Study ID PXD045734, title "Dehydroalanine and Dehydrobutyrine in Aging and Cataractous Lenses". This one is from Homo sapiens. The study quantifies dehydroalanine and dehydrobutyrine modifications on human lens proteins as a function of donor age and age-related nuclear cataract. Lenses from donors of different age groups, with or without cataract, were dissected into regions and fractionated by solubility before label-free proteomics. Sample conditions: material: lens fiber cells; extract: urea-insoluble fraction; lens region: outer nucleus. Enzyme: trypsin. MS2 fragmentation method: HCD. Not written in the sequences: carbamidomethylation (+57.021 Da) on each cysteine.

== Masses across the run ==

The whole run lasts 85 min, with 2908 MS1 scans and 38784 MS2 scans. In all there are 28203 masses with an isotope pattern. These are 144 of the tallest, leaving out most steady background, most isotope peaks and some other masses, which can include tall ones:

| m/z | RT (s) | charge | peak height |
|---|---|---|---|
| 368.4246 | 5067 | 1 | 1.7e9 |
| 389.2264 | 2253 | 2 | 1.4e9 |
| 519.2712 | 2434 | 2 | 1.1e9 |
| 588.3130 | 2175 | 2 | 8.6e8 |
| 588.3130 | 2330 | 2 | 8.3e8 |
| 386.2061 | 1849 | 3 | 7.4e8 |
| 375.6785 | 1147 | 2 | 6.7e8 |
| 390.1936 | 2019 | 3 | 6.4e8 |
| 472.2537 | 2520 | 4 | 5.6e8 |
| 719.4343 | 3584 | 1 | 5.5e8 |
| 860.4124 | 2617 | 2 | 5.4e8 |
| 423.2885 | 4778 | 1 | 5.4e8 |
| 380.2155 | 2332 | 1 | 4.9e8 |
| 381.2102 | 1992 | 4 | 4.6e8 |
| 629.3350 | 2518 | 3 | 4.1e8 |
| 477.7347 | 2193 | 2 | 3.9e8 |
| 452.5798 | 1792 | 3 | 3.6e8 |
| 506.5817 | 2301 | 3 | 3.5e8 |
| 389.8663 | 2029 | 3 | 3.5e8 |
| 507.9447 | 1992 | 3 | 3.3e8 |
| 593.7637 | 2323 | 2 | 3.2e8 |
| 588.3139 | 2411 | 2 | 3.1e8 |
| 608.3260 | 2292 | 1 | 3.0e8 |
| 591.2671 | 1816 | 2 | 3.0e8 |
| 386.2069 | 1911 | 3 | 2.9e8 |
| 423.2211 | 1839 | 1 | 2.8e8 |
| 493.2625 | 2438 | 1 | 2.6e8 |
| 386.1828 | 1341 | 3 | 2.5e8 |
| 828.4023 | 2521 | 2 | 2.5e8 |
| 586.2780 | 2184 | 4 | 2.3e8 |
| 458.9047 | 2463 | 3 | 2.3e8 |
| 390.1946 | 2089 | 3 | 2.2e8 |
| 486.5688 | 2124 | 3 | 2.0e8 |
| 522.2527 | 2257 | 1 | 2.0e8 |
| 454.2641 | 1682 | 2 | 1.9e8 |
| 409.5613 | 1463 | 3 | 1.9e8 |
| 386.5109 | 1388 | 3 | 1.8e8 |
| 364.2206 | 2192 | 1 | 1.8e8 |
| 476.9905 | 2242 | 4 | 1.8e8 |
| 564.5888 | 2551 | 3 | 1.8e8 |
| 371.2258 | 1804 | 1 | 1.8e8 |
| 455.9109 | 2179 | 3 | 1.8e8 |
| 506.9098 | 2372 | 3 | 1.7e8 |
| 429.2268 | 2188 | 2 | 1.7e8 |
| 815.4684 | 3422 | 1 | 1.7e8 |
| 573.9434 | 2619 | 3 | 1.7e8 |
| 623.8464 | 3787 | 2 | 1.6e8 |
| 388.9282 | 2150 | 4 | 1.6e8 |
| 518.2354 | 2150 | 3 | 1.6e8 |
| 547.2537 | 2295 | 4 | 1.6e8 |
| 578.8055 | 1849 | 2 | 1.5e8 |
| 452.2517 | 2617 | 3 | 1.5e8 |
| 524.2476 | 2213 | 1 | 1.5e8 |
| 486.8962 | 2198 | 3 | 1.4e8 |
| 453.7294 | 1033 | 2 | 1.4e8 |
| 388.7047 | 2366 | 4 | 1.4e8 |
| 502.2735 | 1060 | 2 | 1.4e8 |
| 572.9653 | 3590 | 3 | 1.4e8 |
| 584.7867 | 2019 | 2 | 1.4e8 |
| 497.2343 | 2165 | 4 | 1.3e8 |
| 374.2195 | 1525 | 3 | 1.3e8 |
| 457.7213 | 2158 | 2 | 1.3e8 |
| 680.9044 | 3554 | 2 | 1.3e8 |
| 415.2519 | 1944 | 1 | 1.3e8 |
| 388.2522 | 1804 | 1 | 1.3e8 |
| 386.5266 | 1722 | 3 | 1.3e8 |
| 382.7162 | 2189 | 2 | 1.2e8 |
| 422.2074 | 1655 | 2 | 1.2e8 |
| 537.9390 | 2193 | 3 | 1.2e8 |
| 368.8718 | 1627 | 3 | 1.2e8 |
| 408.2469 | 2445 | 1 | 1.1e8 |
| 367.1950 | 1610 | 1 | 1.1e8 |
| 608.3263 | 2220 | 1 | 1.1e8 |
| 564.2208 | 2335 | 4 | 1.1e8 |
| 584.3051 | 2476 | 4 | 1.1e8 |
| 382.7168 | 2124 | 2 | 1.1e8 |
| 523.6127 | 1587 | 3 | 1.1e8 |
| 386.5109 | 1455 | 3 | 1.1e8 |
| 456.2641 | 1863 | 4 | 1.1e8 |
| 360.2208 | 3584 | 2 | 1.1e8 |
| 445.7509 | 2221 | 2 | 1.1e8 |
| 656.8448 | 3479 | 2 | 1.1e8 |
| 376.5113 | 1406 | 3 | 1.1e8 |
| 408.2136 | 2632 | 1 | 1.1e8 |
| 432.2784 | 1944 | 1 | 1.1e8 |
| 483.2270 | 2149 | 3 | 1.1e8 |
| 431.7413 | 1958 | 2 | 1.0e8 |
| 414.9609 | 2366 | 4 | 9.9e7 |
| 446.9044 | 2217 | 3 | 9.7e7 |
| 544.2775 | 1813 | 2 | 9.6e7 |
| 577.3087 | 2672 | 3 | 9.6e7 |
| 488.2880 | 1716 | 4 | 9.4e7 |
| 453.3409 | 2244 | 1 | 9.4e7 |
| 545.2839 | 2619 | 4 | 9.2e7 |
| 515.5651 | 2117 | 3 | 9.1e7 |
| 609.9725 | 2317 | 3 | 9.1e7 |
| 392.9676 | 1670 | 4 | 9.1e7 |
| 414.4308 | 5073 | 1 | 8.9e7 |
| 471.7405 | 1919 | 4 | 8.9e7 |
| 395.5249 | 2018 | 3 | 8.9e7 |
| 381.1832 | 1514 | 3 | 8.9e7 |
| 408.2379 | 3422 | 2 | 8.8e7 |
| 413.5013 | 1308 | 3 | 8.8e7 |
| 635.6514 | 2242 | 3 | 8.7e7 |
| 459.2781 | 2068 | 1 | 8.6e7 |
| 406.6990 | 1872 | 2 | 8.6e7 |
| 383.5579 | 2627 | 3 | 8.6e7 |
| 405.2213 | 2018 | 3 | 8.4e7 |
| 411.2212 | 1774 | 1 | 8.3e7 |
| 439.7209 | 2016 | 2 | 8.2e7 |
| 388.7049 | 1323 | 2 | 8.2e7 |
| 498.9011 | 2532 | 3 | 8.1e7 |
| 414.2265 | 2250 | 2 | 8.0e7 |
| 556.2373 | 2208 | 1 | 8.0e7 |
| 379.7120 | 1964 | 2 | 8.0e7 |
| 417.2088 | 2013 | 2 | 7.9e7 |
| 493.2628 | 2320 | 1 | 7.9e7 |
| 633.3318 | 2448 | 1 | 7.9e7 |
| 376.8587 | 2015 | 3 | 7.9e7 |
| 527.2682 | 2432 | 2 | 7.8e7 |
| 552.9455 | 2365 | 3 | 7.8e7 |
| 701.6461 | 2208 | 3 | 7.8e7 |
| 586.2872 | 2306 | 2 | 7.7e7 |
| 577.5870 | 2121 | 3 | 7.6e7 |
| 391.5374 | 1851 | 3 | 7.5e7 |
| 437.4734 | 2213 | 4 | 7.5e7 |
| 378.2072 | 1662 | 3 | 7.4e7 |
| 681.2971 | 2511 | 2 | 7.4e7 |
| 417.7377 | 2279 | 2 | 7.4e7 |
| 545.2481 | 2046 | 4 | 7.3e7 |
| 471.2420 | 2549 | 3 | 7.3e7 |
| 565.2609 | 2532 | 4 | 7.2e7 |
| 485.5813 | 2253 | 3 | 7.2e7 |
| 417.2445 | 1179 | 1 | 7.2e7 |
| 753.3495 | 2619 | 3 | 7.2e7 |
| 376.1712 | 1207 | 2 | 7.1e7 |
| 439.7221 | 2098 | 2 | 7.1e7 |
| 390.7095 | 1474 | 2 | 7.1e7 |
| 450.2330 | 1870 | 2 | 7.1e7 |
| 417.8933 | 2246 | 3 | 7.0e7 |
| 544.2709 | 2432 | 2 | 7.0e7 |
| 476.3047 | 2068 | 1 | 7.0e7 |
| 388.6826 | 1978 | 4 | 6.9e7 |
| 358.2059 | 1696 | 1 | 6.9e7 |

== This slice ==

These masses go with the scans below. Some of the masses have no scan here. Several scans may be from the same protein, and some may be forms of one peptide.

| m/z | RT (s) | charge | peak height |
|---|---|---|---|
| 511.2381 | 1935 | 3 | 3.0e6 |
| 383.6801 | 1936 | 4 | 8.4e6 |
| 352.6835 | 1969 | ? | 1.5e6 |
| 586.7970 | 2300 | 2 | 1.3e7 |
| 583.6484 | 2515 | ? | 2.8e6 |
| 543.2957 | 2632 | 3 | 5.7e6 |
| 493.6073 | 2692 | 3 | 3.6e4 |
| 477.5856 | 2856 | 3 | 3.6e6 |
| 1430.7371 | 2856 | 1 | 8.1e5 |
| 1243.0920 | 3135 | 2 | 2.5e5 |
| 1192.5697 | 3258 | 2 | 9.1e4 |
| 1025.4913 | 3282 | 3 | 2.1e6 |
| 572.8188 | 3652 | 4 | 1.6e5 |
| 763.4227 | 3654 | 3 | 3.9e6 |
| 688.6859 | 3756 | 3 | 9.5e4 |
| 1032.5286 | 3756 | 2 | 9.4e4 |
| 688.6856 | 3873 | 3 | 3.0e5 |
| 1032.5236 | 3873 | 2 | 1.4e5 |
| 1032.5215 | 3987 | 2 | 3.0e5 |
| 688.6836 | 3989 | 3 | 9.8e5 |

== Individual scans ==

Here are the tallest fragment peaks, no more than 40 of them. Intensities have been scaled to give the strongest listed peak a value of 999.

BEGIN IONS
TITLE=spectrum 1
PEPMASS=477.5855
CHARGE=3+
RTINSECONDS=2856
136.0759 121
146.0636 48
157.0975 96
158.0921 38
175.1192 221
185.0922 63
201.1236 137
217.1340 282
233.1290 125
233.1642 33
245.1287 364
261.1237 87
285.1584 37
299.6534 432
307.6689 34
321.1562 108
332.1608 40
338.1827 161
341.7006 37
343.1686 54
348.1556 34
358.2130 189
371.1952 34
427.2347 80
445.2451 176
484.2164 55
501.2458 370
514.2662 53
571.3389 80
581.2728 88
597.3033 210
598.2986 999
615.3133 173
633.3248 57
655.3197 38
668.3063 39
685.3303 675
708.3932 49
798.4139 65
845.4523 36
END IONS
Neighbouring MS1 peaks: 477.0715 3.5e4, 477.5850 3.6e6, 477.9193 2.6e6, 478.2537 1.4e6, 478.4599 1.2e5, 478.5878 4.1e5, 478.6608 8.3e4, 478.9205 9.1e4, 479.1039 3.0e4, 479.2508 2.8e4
Peptide call: PFLSSTISPYYR, near certain, 99%
Protein: Alpha-crystallin A chain (CRYAA, P02489)
Assigned peaks: Y immonium at 136.0759; int SP-CO at 157.0975; y1-NH3 at 158.0921; y1 at 175.1192; int SP at 185.0922; int LS at 201.1236; a2 at 217.1340; int PY-CO at 233.1290; b2 at 245.1287; int PY at 261.1237; y4 2+ at 299.6534; y2-NH3 at 321.1562; y2 at 338.1827; y5 2+ at 343.1686; int SPY at 348.1556; b3 at 358.2130; b4-H2O at 427.2347; b4 at 445.2451; y3-NH3 at 484.2164; y3 at 501.2458; b5-H2O at 514.2662; y4-NH3 at 581.2728; y4 at 598.2986; b6-H2O at 615.3133; b6 at 633.3248; y5-NH3 at 668.3063; y5 at 685.3303; y6 at 798.4139

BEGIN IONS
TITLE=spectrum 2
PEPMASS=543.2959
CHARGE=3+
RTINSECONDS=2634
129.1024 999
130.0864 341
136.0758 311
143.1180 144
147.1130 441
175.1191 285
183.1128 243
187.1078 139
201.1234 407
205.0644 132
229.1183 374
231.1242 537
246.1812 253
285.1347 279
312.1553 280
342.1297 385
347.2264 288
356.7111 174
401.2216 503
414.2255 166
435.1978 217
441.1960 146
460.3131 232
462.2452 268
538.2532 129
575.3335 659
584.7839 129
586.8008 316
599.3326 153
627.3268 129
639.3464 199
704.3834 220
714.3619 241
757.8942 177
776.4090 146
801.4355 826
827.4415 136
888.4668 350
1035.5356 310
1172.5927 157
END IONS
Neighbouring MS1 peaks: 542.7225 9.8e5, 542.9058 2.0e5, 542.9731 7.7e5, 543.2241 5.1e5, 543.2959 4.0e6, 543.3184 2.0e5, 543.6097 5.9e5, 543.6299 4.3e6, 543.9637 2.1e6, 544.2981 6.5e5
Peptide call: LDVKHFSPEDLTVK, near certain, 99%
Protein: Alpha-crystallin A chain (CRYAA, P02489)
Assigned peaks: y1-H2O at 129.1024; y1-NH3 at 130.0864; y1 at 147.1130; a2 at 201.1234; b2 at 229.1183; y2 at 246.1812; int HF at 285.1347; int PED at 342.1297; y3 at 347.2264; y7 2+ at 401.2216; b7 2+ at 414.2255; y4 at 460.3131; b10 2+ at 584.7839; y10 2+ at 586.8008; y6 at 704.3834; y13 2+ at 757.8942; y7 at 801.4355; b7 at 827.4415; y8 at 888.4668; y9 at 1035.5356; y10 at 1172.5927

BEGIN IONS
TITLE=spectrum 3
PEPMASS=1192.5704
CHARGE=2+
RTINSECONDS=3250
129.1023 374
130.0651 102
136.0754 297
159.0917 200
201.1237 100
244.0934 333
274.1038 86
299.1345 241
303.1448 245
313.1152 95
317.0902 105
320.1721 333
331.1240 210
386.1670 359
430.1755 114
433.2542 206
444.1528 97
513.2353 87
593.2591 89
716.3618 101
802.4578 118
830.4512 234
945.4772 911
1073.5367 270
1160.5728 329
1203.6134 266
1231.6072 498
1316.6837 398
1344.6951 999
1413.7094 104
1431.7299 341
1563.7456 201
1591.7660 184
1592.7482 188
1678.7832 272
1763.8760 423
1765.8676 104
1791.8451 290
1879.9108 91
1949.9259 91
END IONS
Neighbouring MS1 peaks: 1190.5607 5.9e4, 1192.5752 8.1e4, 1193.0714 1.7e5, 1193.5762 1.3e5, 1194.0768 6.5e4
Peptide call: YRLPSNVDQSALSCSLSADGML, near certain, 99%
Protein: Alpha-crystallin A chain (CRYAA, P02489)
Assigned peaks: Y immonium at 136.0754; int LS at 201.1237; int DQ at 244.0934; int SAD at 274.1038; int PSN at 299.1345; b2-NH3 at 303.1448; int DQS-H2O at 313.1152; b2 at 320.1721; int DQS at 331.1240; b3 at 433.2542; y6 at 593.2591; b13 2+ at 716.3618; a7 at 802.4578; b7 at 830.4512; b8 at 945.4772; b9 at 1073.5367; b10 at 1160.5728; a11 at 1203.6134; b11 at 1231.6072; b12 at 1344.6951; b13-H2O at 1413.7094; b13 at 1431.7299; b14 at 1591.7660; b15 at 1678.7832; a16 at 1763.8760; b16 at 1791.8451; b18 at 1949.9259

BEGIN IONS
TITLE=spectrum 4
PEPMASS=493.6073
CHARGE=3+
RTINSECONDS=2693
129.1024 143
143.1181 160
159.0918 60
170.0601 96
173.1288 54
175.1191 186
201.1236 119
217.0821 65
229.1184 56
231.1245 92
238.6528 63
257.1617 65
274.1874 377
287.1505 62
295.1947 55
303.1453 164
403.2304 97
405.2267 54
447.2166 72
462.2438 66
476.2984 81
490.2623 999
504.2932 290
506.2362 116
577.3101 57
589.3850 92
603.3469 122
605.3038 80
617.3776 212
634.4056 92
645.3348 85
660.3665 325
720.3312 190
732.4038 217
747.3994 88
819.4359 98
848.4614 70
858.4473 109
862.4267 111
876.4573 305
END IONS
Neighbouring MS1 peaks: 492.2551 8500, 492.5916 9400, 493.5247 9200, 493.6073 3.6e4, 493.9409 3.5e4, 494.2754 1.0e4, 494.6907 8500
Peptide call: FRTVLDSGISEVR, near certain, 99%
Protein: Alpha-crystallin A chain (CRYAA, P02489)
Assigned peaks: int TV-CO at 173.1288; y1 at 175.1191; int TV at 201.1236; int SE at 217.0821; int LD at 229.1184; y2-NH3 at 257.1617; y2 at 274.1874; b2-NH3 at 287.1505; y3 at 403.2304; b3 at 405.2267; a4 at 476.2984; y4 at 490.2623; b4 at 504.2932; a5 at 589.3850; y5 at 603.3469; b5 at 617.3776; y6 at 660.3665; b6 at 732.4038; y7 at 747.3994; b7 at 819.4359; a8 at 848.4614; b8-H2O at 858.4473; y8 at 862.4267; b8 at 876.4573

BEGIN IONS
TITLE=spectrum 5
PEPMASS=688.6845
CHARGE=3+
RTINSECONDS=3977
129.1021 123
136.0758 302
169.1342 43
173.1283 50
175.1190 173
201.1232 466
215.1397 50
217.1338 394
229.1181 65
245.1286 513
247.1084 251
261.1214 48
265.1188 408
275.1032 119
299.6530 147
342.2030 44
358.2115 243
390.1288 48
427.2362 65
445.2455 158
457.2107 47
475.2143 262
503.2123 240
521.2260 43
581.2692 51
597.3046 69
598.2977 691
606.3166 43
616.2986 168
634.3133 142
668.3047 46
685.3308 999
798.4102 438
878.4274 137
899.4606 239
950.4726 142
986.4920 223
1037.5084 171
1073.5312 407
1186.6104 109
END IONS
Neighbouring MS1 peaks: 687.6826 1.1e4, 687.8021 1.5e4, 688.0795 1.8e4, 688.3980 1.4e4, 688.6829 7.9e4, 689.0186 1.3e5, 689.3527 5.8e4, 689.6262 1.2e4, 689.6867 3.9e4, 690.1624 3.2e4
Relative to scan 1, this peptide measures about 633.30 Da heavier. The peaks in common include scan 1's y1, y4, y4 2+, y5 and y6. Shifted by that mass: scan 1's b2 to 878.4274 (b7 here).
Peptide call: EYDLLPFLSSTISPYYR, near certain, 99%
Protein: Alpha-crystallin A chain (CRYAA, P02489)
Assigned peaks: Y immonium at 136.0758; int LS-CO at 173.1283; y1 at 175.1190; int LS at 201.1232; int TI at 215.1397; int PF-CO at 217.1338; int DL at 229.1181; int PF at 245.1286; int PY at 261.1214; a2 at 265.1188; b2-H2O at 275.1032; y4 2+ at 299.6530; int DLL at 342.2030; int LPF at 358.2115; b3-H2O at 390.1288; int PFLS at 445.2455; b4-H2O at 503.2123; b4 at 521.2260; y4-NH3 at 581.2692; y4 at 598.2977; a5 at 606.3166; b5-H2O at 616.2986; b5 at 634.3133; y5-NH3 at 668.3047; y5 at 685.3308; y6 at 798.4102; b7 at 878.4274; y7 at 899.4606; y8 at 986.4920; y9 at 1073.5312; y10 at 1186.6104

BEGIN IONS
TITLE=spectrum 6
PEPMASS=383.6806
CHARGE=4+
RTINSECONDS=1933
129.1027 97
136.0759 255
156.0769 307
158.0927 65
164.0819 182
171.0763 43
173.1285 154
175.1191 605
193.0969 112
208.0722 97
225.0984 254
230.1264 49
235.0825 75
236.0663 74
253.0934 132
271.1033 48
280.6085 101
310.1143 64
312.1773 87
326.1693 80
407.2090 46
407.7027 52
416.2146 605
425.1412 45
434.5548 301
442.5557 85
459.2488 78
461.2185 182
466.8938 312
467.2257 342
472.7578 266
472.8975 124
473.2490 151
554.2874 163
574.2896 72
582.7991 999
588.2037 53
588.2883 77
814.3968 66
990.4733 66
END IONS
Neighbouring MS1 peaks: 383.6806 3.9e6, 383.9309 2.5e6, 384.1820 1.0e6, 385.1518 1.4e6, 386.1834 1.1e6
Peptide call: DDHGYISREFHR, near certain, 99%
Protein: Alpha-crystallin A chain (CRYAA, P02489)
Assigned peaks: Y immonium at 136.0759; y1-NH3 at 158.0927; y1 at 175.1191; int DH-CO at 225.0984; y3 2+ at 230.1264; int DH at 253.0934; int DHG at 310.1143; y2 at 312.1773; y10 4+ at 326.1693; y6-H2O 2+ at 407.2090; y6-NH3 2+ at 407.7027; y6 2+ at 416.2146; b4 at 425.1412; y10 3+ at 434.5548; y3 at 459.2488; y7 2+ at 472.7578; y11 3+ at 472.8975; y8 2+ at 554.2874; y9-NH3 2+ at 574.2896; y9 2+ at 582.7991; b5 at 588.2037; y4 at 588.2883; y6-NH3 at 814.3968

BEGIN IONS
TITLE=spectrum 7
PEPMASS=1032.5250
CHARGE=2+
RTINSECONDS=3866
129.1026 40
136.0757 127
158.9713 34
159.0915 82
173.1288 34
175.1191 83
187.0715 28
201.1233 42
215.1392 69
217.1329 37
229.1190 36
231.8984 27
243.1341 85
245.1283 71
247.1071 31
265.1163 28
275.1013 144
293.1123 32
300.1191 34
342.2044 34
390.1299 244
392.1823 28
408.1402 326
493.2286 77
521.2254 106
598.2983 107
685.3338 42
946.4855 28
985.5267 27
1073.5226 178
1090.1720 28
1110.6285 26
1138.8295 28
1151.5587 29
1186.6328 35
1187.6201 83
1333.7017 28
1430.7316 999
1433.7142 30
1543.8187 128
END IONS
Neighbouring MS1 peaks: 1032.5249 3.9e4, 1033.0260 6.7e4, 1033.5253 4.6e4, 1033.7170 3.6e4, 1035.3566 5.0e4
The same neutral mass as scan 5, at another charge, but 2 min earlier. Recurring here: scan 5's b4, y1, y4, y5 and y9.
Peptide call: EYDLLPFLSSTISPYYR, near certain, 99%
Protein: Alpha-crystallin A chain (CRYAA, P02489)
Assigned peaks: Y immonium at 136.0757; int LS-CO at 173.1288; y1 at 175.1191; int LS at 201.1233; int TI at 215.1392; int PF-CO at 217.1329; int DL at 229.1190; int PF at 245.1283; a2 at 265.1163; b2-H2O at 275.1013; b2 at 293.1123; int DLL at 342.2044; b3-H2O at 390.1299; int YDL at 392.1823; b3 at 408.1402; a4 at 493.2286; b4 at 521.2254; y4 at 598.2983; y5 at 685.3338; y9 at 1073.5226; y12 at 1430.7316; y13 at 1543.8187

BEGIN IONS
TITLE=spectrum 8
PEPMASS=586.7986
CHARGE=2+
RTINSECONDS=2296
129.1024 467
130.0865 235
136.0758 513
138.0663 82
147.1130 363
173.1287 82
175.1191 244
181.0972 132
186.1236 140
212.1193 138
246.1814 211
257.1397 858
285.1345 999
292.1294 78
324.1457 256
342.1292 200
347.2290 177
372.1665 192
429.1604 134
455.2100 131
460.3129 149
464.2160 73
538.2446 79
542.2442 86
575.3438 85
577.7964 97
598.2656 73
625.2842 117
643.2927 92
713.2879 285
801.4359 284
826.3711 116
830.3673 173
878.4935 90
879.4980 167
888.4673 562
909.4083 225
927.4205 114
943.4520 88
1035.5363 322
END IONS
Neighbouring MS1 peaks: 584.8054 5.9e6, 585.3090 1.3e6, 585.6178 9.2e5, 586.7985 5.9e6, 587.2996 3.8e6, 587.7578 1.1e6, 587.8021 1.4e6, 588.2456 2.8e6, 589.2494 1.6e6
Compared with scan 2, this peptide measures about 455.28 Da lighter. The peaks in common include scan 2's y1, y2, y3, y4, y7, y8 and y9. Moved by the same mass: scan 2's b7 to 372.1665 (b3 here).
Peptide call: HFSPEDLTVK, near certain, 99%
Protein: Alpha-crystallin A chain (CRYAA, P02489)
Assigned peaks: y1-H2O at 129.1024; y1-NH3 at 130.0865; y1 at 147.1130; y2 at 246.1814; a2 at 257.1397; b2 at 285.1345; int PED at 342.1292; y3 at 347.2290; b3 at 372.1665; int SPED at 429.1604; b8-H2O 2+ at 455.2100; y4 at 460.3129; b8 2+ at 464.2160; y5 at 575.3438; p-H2O 2+ at 577.7964; b5 at 598.2656; b6 at 713.2879; y7 at 801.4359; b7 at 826.3711; y8 at 888.4673; b8-H2O at 909.4083; b8 at 927.4205; y9 at 1035.5363

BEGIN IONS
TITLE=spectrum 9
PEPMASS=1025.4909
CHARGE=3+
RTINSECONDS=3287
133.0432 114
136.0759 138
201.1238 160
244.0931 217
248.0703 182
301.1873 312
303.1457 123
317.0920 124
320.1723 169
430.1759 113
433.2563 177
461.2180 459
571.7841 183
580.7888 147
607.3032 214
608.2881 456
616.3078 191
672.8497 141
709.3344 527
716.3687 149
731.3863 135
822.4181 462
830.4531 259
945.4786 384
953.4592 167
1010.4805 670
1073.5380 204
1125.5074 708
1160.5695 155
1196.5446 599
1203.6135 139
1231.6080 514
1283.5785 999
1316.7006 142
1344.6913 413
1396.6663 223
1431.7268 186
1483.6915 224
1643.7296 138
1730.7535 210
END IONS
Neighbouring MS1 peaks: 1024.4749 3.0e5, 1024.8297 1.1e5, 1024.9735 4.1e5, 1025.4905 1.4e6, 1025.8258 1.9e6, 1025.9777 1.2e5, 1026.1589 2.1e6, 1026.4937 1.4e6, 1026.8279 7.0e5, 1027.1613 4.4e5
Compared with scan 3, the neutral mass is about 690.32 Da heavier. The peaks in common include scan 3's b7, b8, b9, b10, b11, b12, b13 and b13 2+. Shifted by that mass: that scan's y6 to 1283.5785 (y12 here).
Peptide call: YRLPSNVDQSALSCSLSADGMLTFCGPK, near certain, 99%
Protein: Alpha-crystallin A chain (CRYAA, P02489)
Assigned peaks: C(cam) immonium at 133.0432; Y immonium at 136.0759; int LS at 201.1238; int DQ at 244.0931; int SC at 248.0703; y3 at 301.1873; b2-NH3 at 303.1457; b2 at 320.1723; b3 at 433.2563; y4 at 461.2180; b10-H2O 2+ at 571.7841; b10 2+ at 580.7888; b11-H2O 2+ at 607.3032; y5 at 608.2881; b11 2+ at 616.3078; b12 2+ at 672.8497; y6 at 709.3344; b13 2+ at 716.3687; b6 at 731.3863; y7 at 822.4181; b7 at 830.4531; b8 at 945.4786; y8 at 953.4592; y9 at 1010.4805; b9 at 1073.5380; y10 at 1125.5074; b10 at 1160.5695; y11 at 1196.5446; a11 at 1203.6135; b11 at 1231.6080; y12 at 1283.5785; a12 at 1316.7006; b12 at 1344.6913; y13 at 1396.6663; b13 at 1431.7268; y14 at 1483.6915; y15 at 1643.7296; y16 at 1730.7535

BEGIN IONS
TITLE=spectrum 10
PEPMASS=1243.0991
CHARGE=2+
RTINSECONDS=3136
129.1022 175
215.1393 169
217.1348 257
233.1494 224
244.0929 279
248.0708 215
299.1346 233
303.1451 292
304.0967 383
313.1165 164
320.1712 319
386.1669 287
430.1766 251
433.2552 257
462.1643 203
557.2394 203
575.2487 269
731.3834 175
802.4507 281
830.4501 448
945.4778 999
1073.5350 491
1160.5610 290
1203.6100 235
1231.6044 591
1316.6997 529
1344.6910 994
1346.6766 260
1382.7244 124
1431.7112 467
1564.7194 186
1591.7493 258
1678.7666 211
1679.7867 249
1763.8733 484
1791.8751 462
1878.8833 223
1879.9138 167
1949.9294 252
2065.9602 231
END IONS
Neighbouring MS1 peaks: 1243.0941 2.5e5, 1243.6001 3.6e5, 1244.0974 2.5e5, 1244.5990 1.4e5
Against scan 3, this peptide measures about 101.06 Da heavier. The peaks in common include that scan's b9, b10, b11, b12, b13, b14, b16 and b18.
Peptide call: YRLPSNVDQSALSCSLSADGMLT, near certain, 99%
Protein: Alpha-crystallin A chain (CRYAA, P02489)
Assigned peaks: y2-H2O at 215.1393; y2 at 233.1494; int DQ at 244.0929; int SC at 248.0708; int PSN at 299.1346; b2-NH3 at 303.1451; int DGM at 304.0967; b2 at 320.1712; b3 at 433.2552; b6 at 731.3834; a7 at 802.4507; b7 at 830.4501; b8 at 945.4778; b9 at 1073.5350; b10 at 1160.5610; a11 at 1203.6100; b11 at 1231.6044; a12 at 1316.6997; b12 at 1344.6910; b13 at 1431.7112; b14 at 1591.7493; a16 at 1763.8733; b16 at 1791.8751; b17 at 1878.8833; b18 at 1949.9294

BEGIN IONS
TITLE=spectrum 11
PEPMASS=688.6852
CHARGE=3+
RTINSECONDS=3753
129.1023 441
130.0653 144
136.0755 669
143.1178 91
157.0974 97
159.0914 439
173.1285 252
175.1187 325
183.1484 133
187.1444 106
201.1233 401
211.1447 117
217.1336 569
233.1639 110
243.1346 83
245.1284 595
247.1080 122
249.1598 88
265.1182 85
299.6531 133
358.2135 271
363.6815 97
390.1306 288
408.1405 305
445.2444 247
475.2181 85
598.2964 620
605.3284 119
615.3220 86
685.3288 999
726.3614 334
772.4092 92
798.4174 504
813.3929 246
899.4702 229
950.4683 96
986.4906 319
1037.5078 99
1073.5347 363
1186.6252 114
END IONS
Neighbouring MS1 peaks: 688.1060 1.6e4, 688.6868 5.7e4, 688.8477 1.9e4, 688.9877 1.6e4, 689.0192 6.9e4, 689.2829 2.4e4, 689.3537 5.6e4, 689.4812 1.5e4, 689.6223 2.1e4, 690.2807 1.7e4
Same neutral mass as scan 7, in a different charge state, but 2 min earlier. Shared peaks include that scan's b3, y1, y4, y5 and y9.
Peptide call: EYDLLPFLSSTISPYYR, near certain, 99%
Protein: Alpha-crystallin A chain (CRYAA, P02489)
Assigned peaks: Y immonium at 136.0755; int LS-CO at 173.1285; y1 at 175.1187; int LP-CO at 183.1484; int LS at 201.1233; int LP at 211.1447; int PF-CO at 217.1336; int PF at 245.1284; a2 at 265.1182; y4 2+ at 299.6531; int LPF at 358.2135; b3-H2O at 390.1306; b3 at 408.1405; int PFLS at 445.2444; y4 at 598.2964; y5 at 685.3288; y13 2+ at 772.4092; y6 at 798.4174; y7 at 899.4702; y8 at 986.4906; y9 at 1073.5347; y10 at 1186.6252

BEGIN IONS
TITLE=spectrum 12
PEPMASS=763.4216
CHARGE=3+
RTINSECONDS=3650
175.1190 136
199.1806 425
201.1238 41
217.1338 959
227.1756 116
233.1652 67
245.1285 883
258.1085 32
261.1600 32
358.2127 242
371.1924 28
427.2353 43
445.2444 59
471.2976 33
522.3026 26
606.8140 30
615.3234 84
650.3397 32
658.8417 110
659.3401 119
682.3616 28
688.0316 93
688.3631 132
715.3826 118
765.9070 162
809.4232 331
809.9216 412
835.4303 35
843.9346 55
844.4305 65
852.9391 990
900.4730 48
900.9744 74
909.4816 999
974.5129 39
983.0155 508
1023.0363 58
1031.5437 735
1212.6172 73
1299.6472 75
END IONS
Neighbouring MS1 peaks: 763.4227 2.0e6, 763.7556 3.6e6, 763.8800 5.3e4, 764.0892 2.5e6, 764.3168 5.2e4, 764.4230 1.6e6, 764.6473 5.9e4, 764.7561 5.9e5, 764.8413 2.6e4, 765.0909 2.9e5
Peptide call: LLPFLSSTISPYYRQSLFR, near certain, 99%
Protein: Alpha-crystallin A chain (CRYAA, P02489)
Assigned peaks: y1 at 175.1190; a2 at 199.1806; int LS at 201.1238; int PF-CO at 217.1338; b2 at 227.1756; int FL-CO at 233.1652; int PF at 245.1285; int FL at 261.1600; int LPF at 358.2127; int PFLS at 445.2444; b4 at 471.2976; y4 at 522.3026; y9-NH3 2+ at 606.8140; y9 2+ at 615.3234; y10 2+ at 658.8417; y10 2+ isotope at 659.3401; y17 3+ at 688.0316; y17 3+ isotope at 688.3631; y11 2+ at 715.3826; y12 2+ at 765.9070; y13 2+ at 809.4232; y13 2+ isotope at 809.9216; y14-H2O 2+ at 843.9346; y14-NH3 2+ at 844.4305; y14 2+ at 852.9391; y15-H2O 2+ at 900.4730; y15-NH3 2+ at 900.9744; y15 2+ at 909.4816; y16 2+ at 983.0155; y17-NH3 2+ at 1023.0363; y17 2+ at 1031.5437; y9-NH3 at 1212.6172; y10-NH3 at 1299.6472

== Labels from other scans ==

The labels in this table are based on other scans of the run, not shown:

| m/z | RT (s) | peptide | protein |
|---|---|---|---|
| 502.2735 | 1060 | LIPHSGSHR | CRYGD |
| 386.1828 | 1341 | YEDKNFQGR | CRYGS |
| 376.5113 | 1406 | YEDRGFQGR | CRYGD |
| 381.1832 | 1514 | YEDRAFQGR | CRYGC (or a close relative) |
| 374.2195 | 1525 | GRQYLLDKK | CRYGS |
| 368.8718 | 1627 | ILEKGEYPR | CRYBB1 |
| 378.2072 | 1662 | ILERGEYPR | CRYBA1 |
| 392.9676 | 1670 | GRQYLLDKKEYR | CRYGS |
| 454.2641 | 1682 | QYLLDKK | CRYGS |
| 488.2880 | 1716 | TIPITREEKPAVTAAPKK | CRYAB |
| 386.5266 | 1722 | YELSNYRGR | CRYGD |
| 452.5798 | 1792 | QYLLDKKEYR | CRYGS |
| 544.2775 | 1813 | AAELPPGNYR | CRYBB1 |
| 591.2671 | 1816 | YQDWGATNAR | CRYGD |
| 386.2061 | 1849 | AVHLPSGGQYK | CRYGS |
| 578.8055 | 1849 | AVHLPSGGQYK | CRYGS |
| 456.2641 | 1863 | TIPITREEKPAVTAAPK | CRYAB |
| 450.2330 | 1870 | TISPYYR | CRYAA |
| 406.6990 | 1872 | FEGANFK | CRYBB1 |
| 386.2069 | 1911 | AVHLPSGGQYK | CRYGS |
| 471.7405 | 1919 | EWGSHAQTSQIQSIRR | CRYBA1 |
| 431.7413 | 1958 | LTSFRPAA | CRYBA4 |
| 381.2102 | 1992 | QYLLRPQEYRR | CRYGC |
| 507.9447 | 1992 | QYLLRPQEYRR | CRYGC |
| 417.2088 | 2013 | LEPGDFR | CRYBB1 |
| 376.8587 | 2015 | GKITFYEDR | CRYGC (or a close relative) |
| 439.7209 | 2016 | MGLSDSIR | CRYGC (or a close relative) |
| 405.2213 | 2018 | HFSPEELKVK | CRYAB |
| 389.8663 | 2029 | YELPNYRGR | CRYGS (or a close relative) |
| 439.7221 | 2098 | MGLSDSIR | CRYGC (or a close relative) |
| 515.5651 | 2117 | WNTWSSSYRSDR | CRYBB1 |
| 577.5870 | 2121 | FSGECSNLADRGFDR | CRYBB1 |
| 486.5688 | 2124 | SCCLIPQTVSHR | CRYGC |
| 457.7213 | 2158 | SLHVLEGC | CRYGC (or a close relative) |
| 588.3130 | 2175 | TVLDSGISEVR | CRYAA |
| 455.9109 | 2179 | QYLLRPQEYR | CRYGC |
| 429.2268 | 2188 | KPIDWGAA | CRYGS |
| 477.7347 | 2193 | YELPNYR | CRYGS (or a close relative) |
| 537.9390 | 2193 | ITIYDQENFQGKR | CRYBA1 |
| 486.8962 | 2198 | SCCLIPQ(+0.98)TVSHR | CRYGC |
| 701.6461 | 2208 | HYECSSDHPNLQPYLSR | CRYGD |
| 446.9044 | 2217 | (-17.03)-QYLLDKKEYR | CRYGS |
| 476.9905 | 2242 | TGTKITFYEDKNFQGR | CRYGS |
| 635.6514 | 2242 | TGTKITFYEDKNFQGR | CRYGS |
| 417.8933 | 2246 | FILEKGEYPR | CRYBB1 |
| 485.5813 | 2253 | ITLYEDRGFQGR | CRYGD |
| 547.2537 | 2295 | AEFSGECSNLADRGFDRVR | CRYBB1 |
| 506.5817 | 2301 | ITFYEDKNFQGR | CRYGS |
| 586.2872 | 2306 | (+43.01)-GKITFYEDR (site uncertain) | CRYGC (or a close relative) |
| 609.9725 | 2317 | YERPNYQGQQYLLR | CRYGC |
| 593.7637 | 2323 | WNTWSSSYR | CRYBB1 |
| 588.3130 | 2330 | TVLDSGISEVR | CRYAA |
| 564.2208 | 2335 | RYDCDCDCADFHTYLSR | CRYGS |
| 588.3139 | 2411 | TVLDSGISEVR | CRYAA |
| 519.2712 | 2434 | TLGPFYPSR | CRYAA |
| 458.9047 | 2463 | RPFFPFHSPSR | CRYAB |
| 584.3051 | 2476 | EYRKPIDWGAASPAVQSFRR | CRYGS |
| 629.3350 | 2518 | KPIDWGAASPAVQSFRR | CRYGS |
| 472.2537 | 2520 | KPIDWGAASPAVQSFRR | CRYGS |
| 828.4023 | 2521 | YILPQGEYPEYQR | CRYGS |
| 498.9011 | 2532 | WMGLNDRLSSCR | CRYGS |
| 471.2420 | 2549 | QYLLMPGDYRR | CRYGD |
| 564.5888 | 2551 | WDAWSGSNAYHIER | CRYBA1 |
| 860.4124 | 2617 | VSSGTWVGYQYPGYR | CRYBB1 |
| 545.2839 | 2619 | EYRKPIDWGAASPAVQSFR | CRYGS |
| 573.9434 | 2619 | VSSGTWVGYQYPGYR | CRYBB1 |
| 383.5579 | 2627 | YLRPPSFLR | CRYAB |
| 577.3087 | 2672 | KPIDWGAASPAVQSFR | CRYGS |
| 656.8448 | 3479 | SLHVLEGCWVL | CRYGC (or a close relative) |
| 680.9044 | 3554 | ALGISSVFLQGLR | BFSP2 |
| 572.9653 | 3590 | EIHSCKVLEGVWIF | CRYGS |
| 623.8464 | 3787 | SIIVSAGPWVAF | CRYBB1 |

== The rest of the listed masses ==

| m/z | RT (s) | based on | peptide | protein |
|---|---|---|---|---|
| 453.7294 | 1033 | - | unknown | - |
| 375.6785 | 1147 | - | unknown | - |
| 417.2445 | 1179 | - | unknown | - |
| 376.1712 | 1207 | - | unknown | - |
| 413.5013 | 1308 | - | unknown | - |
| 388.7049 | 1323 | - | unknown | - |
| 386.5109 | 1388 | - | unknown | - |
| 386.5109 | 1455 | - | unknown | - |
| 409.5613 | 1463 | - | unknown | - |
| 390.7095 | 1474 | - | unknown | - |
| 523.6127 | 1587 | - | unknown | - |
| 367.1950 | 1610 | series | probably a PEG-type polymer or detergent, in a series with steps of C2H4O | - |
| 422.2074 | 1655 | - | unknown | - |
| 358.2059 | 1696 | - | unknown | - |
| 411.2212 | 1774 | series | probably a PEG-type polymer or detergent, in a series with steps of C2H4O | - |
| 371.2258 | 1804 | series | probably a PEG-type polymer or detergent, in a series with steps of C2H4O | - |
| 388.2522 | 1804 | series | probably a PEG-type polymer or detergent, in a series with steps of C2H4O | - |
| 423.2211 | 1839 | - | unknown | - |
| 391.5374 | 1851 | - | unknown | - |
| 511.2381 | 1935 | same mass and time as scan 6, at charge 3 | DDHGYISREFHR | CRYAA |
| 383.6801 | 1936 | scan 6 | DDHGYISREFHR | CRYAA |
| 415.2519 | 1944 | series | probably a PEG-type polymer or detergent, in a series with steps of C2H4O | - |
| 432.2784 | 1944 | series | probably a PEG-type polymer or detergent, in a series with steps of C2H4O | - |
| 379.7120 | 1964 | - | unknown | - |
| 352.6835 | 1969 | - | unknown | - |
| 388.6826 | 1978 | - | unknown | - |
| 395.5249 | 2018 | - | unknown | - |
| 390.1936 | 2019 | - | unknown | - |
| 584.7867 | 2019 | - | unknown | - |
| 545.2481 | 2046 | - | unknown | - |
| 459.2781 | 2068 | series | probably a PEG-type polymer or detergent, in a series with steps of C2H4O | - |
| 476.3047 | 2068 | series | probably a PEG-type polymer or detergent, in a series with steps of C2H4O | - |
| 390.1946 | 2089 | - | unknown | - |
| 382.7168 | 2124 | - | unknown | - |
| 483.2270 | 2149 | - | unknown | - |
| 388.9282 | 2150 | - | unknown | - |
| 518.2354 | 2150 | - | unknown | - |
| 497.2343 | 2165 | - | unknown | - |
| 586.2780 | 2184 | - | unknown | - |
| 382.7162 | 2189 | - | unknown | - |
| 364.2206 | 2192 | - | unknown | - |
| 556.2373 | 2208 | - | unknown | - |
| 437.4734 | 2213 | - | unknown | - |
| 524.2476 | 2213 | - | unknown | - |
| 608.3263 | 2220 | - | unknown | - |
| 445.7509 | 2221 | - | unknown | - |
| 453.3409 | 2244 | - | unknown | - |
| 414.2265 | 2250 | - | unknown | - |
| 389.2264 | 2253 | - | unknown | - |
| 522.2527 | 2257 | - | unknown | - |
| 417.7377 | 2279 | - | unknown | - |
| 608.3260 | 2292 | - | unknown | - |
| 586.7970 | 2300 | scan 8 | HFSPEDLTVK | CRYAA |
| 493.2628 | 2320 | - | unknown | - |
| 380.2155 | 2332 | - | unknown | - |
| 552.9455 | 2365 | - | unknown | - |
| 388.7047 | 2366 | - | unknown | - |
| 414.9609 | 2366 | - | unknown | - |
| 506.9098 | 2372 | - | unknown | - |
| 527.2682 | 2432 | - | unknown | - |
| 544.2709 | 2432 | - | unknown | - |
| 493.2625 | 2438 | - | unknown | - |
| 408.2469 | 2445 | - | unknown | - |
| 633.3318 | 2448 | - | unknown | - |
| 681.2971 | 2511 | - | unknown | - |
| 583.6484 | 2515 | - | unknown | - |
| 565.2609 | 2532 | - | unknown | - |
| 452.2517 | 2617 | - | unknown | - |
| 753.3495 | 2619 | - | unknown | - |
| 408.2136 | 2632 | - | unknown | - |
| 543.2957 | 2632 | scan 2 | LDVKHFSPEDLTVK | CRYAA |
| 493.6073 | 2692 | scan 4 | FRTVLDSGISEVR | CRYAA |
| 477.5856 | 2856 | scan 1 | PFLSSTISPYYR | CRYAA |
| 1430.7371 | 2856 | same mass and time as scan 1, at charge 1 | PFLSSTISPYYR | CRYAA |
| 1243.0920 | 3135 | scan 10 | YRLPSNVDQSALSCSLSADGMLT | CRYAA |
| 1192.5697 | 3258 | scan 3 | YRLPSNVDQSALSCSLSADGML | CRYAA |
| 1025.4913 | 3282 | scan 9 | YRLPSNVDQSALSCSLSADGMLTFCGPK | CRYAA |
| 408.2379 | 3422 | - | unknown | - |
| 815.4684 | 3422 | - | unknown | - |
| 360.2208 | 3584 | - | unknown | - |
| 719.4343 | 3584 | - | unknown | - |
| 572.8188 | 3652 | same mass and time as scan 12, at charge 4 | LLPFLSSTISPYYRQSLFR | CRYAA |
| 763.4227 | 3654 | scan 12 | LLPFLSSTISPYYRQSLFR | CRYAA |
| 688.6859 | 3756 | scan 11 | EYDLLPFLSSTISPYYR | CRYAA |
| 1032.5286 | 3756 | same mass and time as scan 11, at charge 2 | EYDLLPFLSSTISPYYR | CRYAA |
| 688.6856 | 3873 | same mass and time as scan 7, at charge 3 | EYDLLPFLSSTISPYYR | CRYAA |
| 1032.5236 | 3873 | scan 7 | EYDLLPFLSSTISPYYR | CRYAA |
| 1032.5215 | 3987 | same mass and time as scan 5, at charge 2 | EYDLLPFLSSTISPYYR | CRYAA |
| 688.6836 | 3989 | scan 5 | EYDLLPFLSSTISPYYR | CRYAA |
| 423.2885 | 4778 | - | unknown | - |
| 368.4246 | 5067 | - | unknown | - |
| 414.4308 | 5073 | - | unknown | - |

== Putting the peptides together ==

- Scans 1, 2, 3, 4, 5, 6, 7, 8, 9, 10, 11 and 12: 10 peptides of Alpha-crystallin A chain (CRYAA, P02489). These scans cover residues 33-65, 75-88, 105-116 and 118-145 of its 173 residues.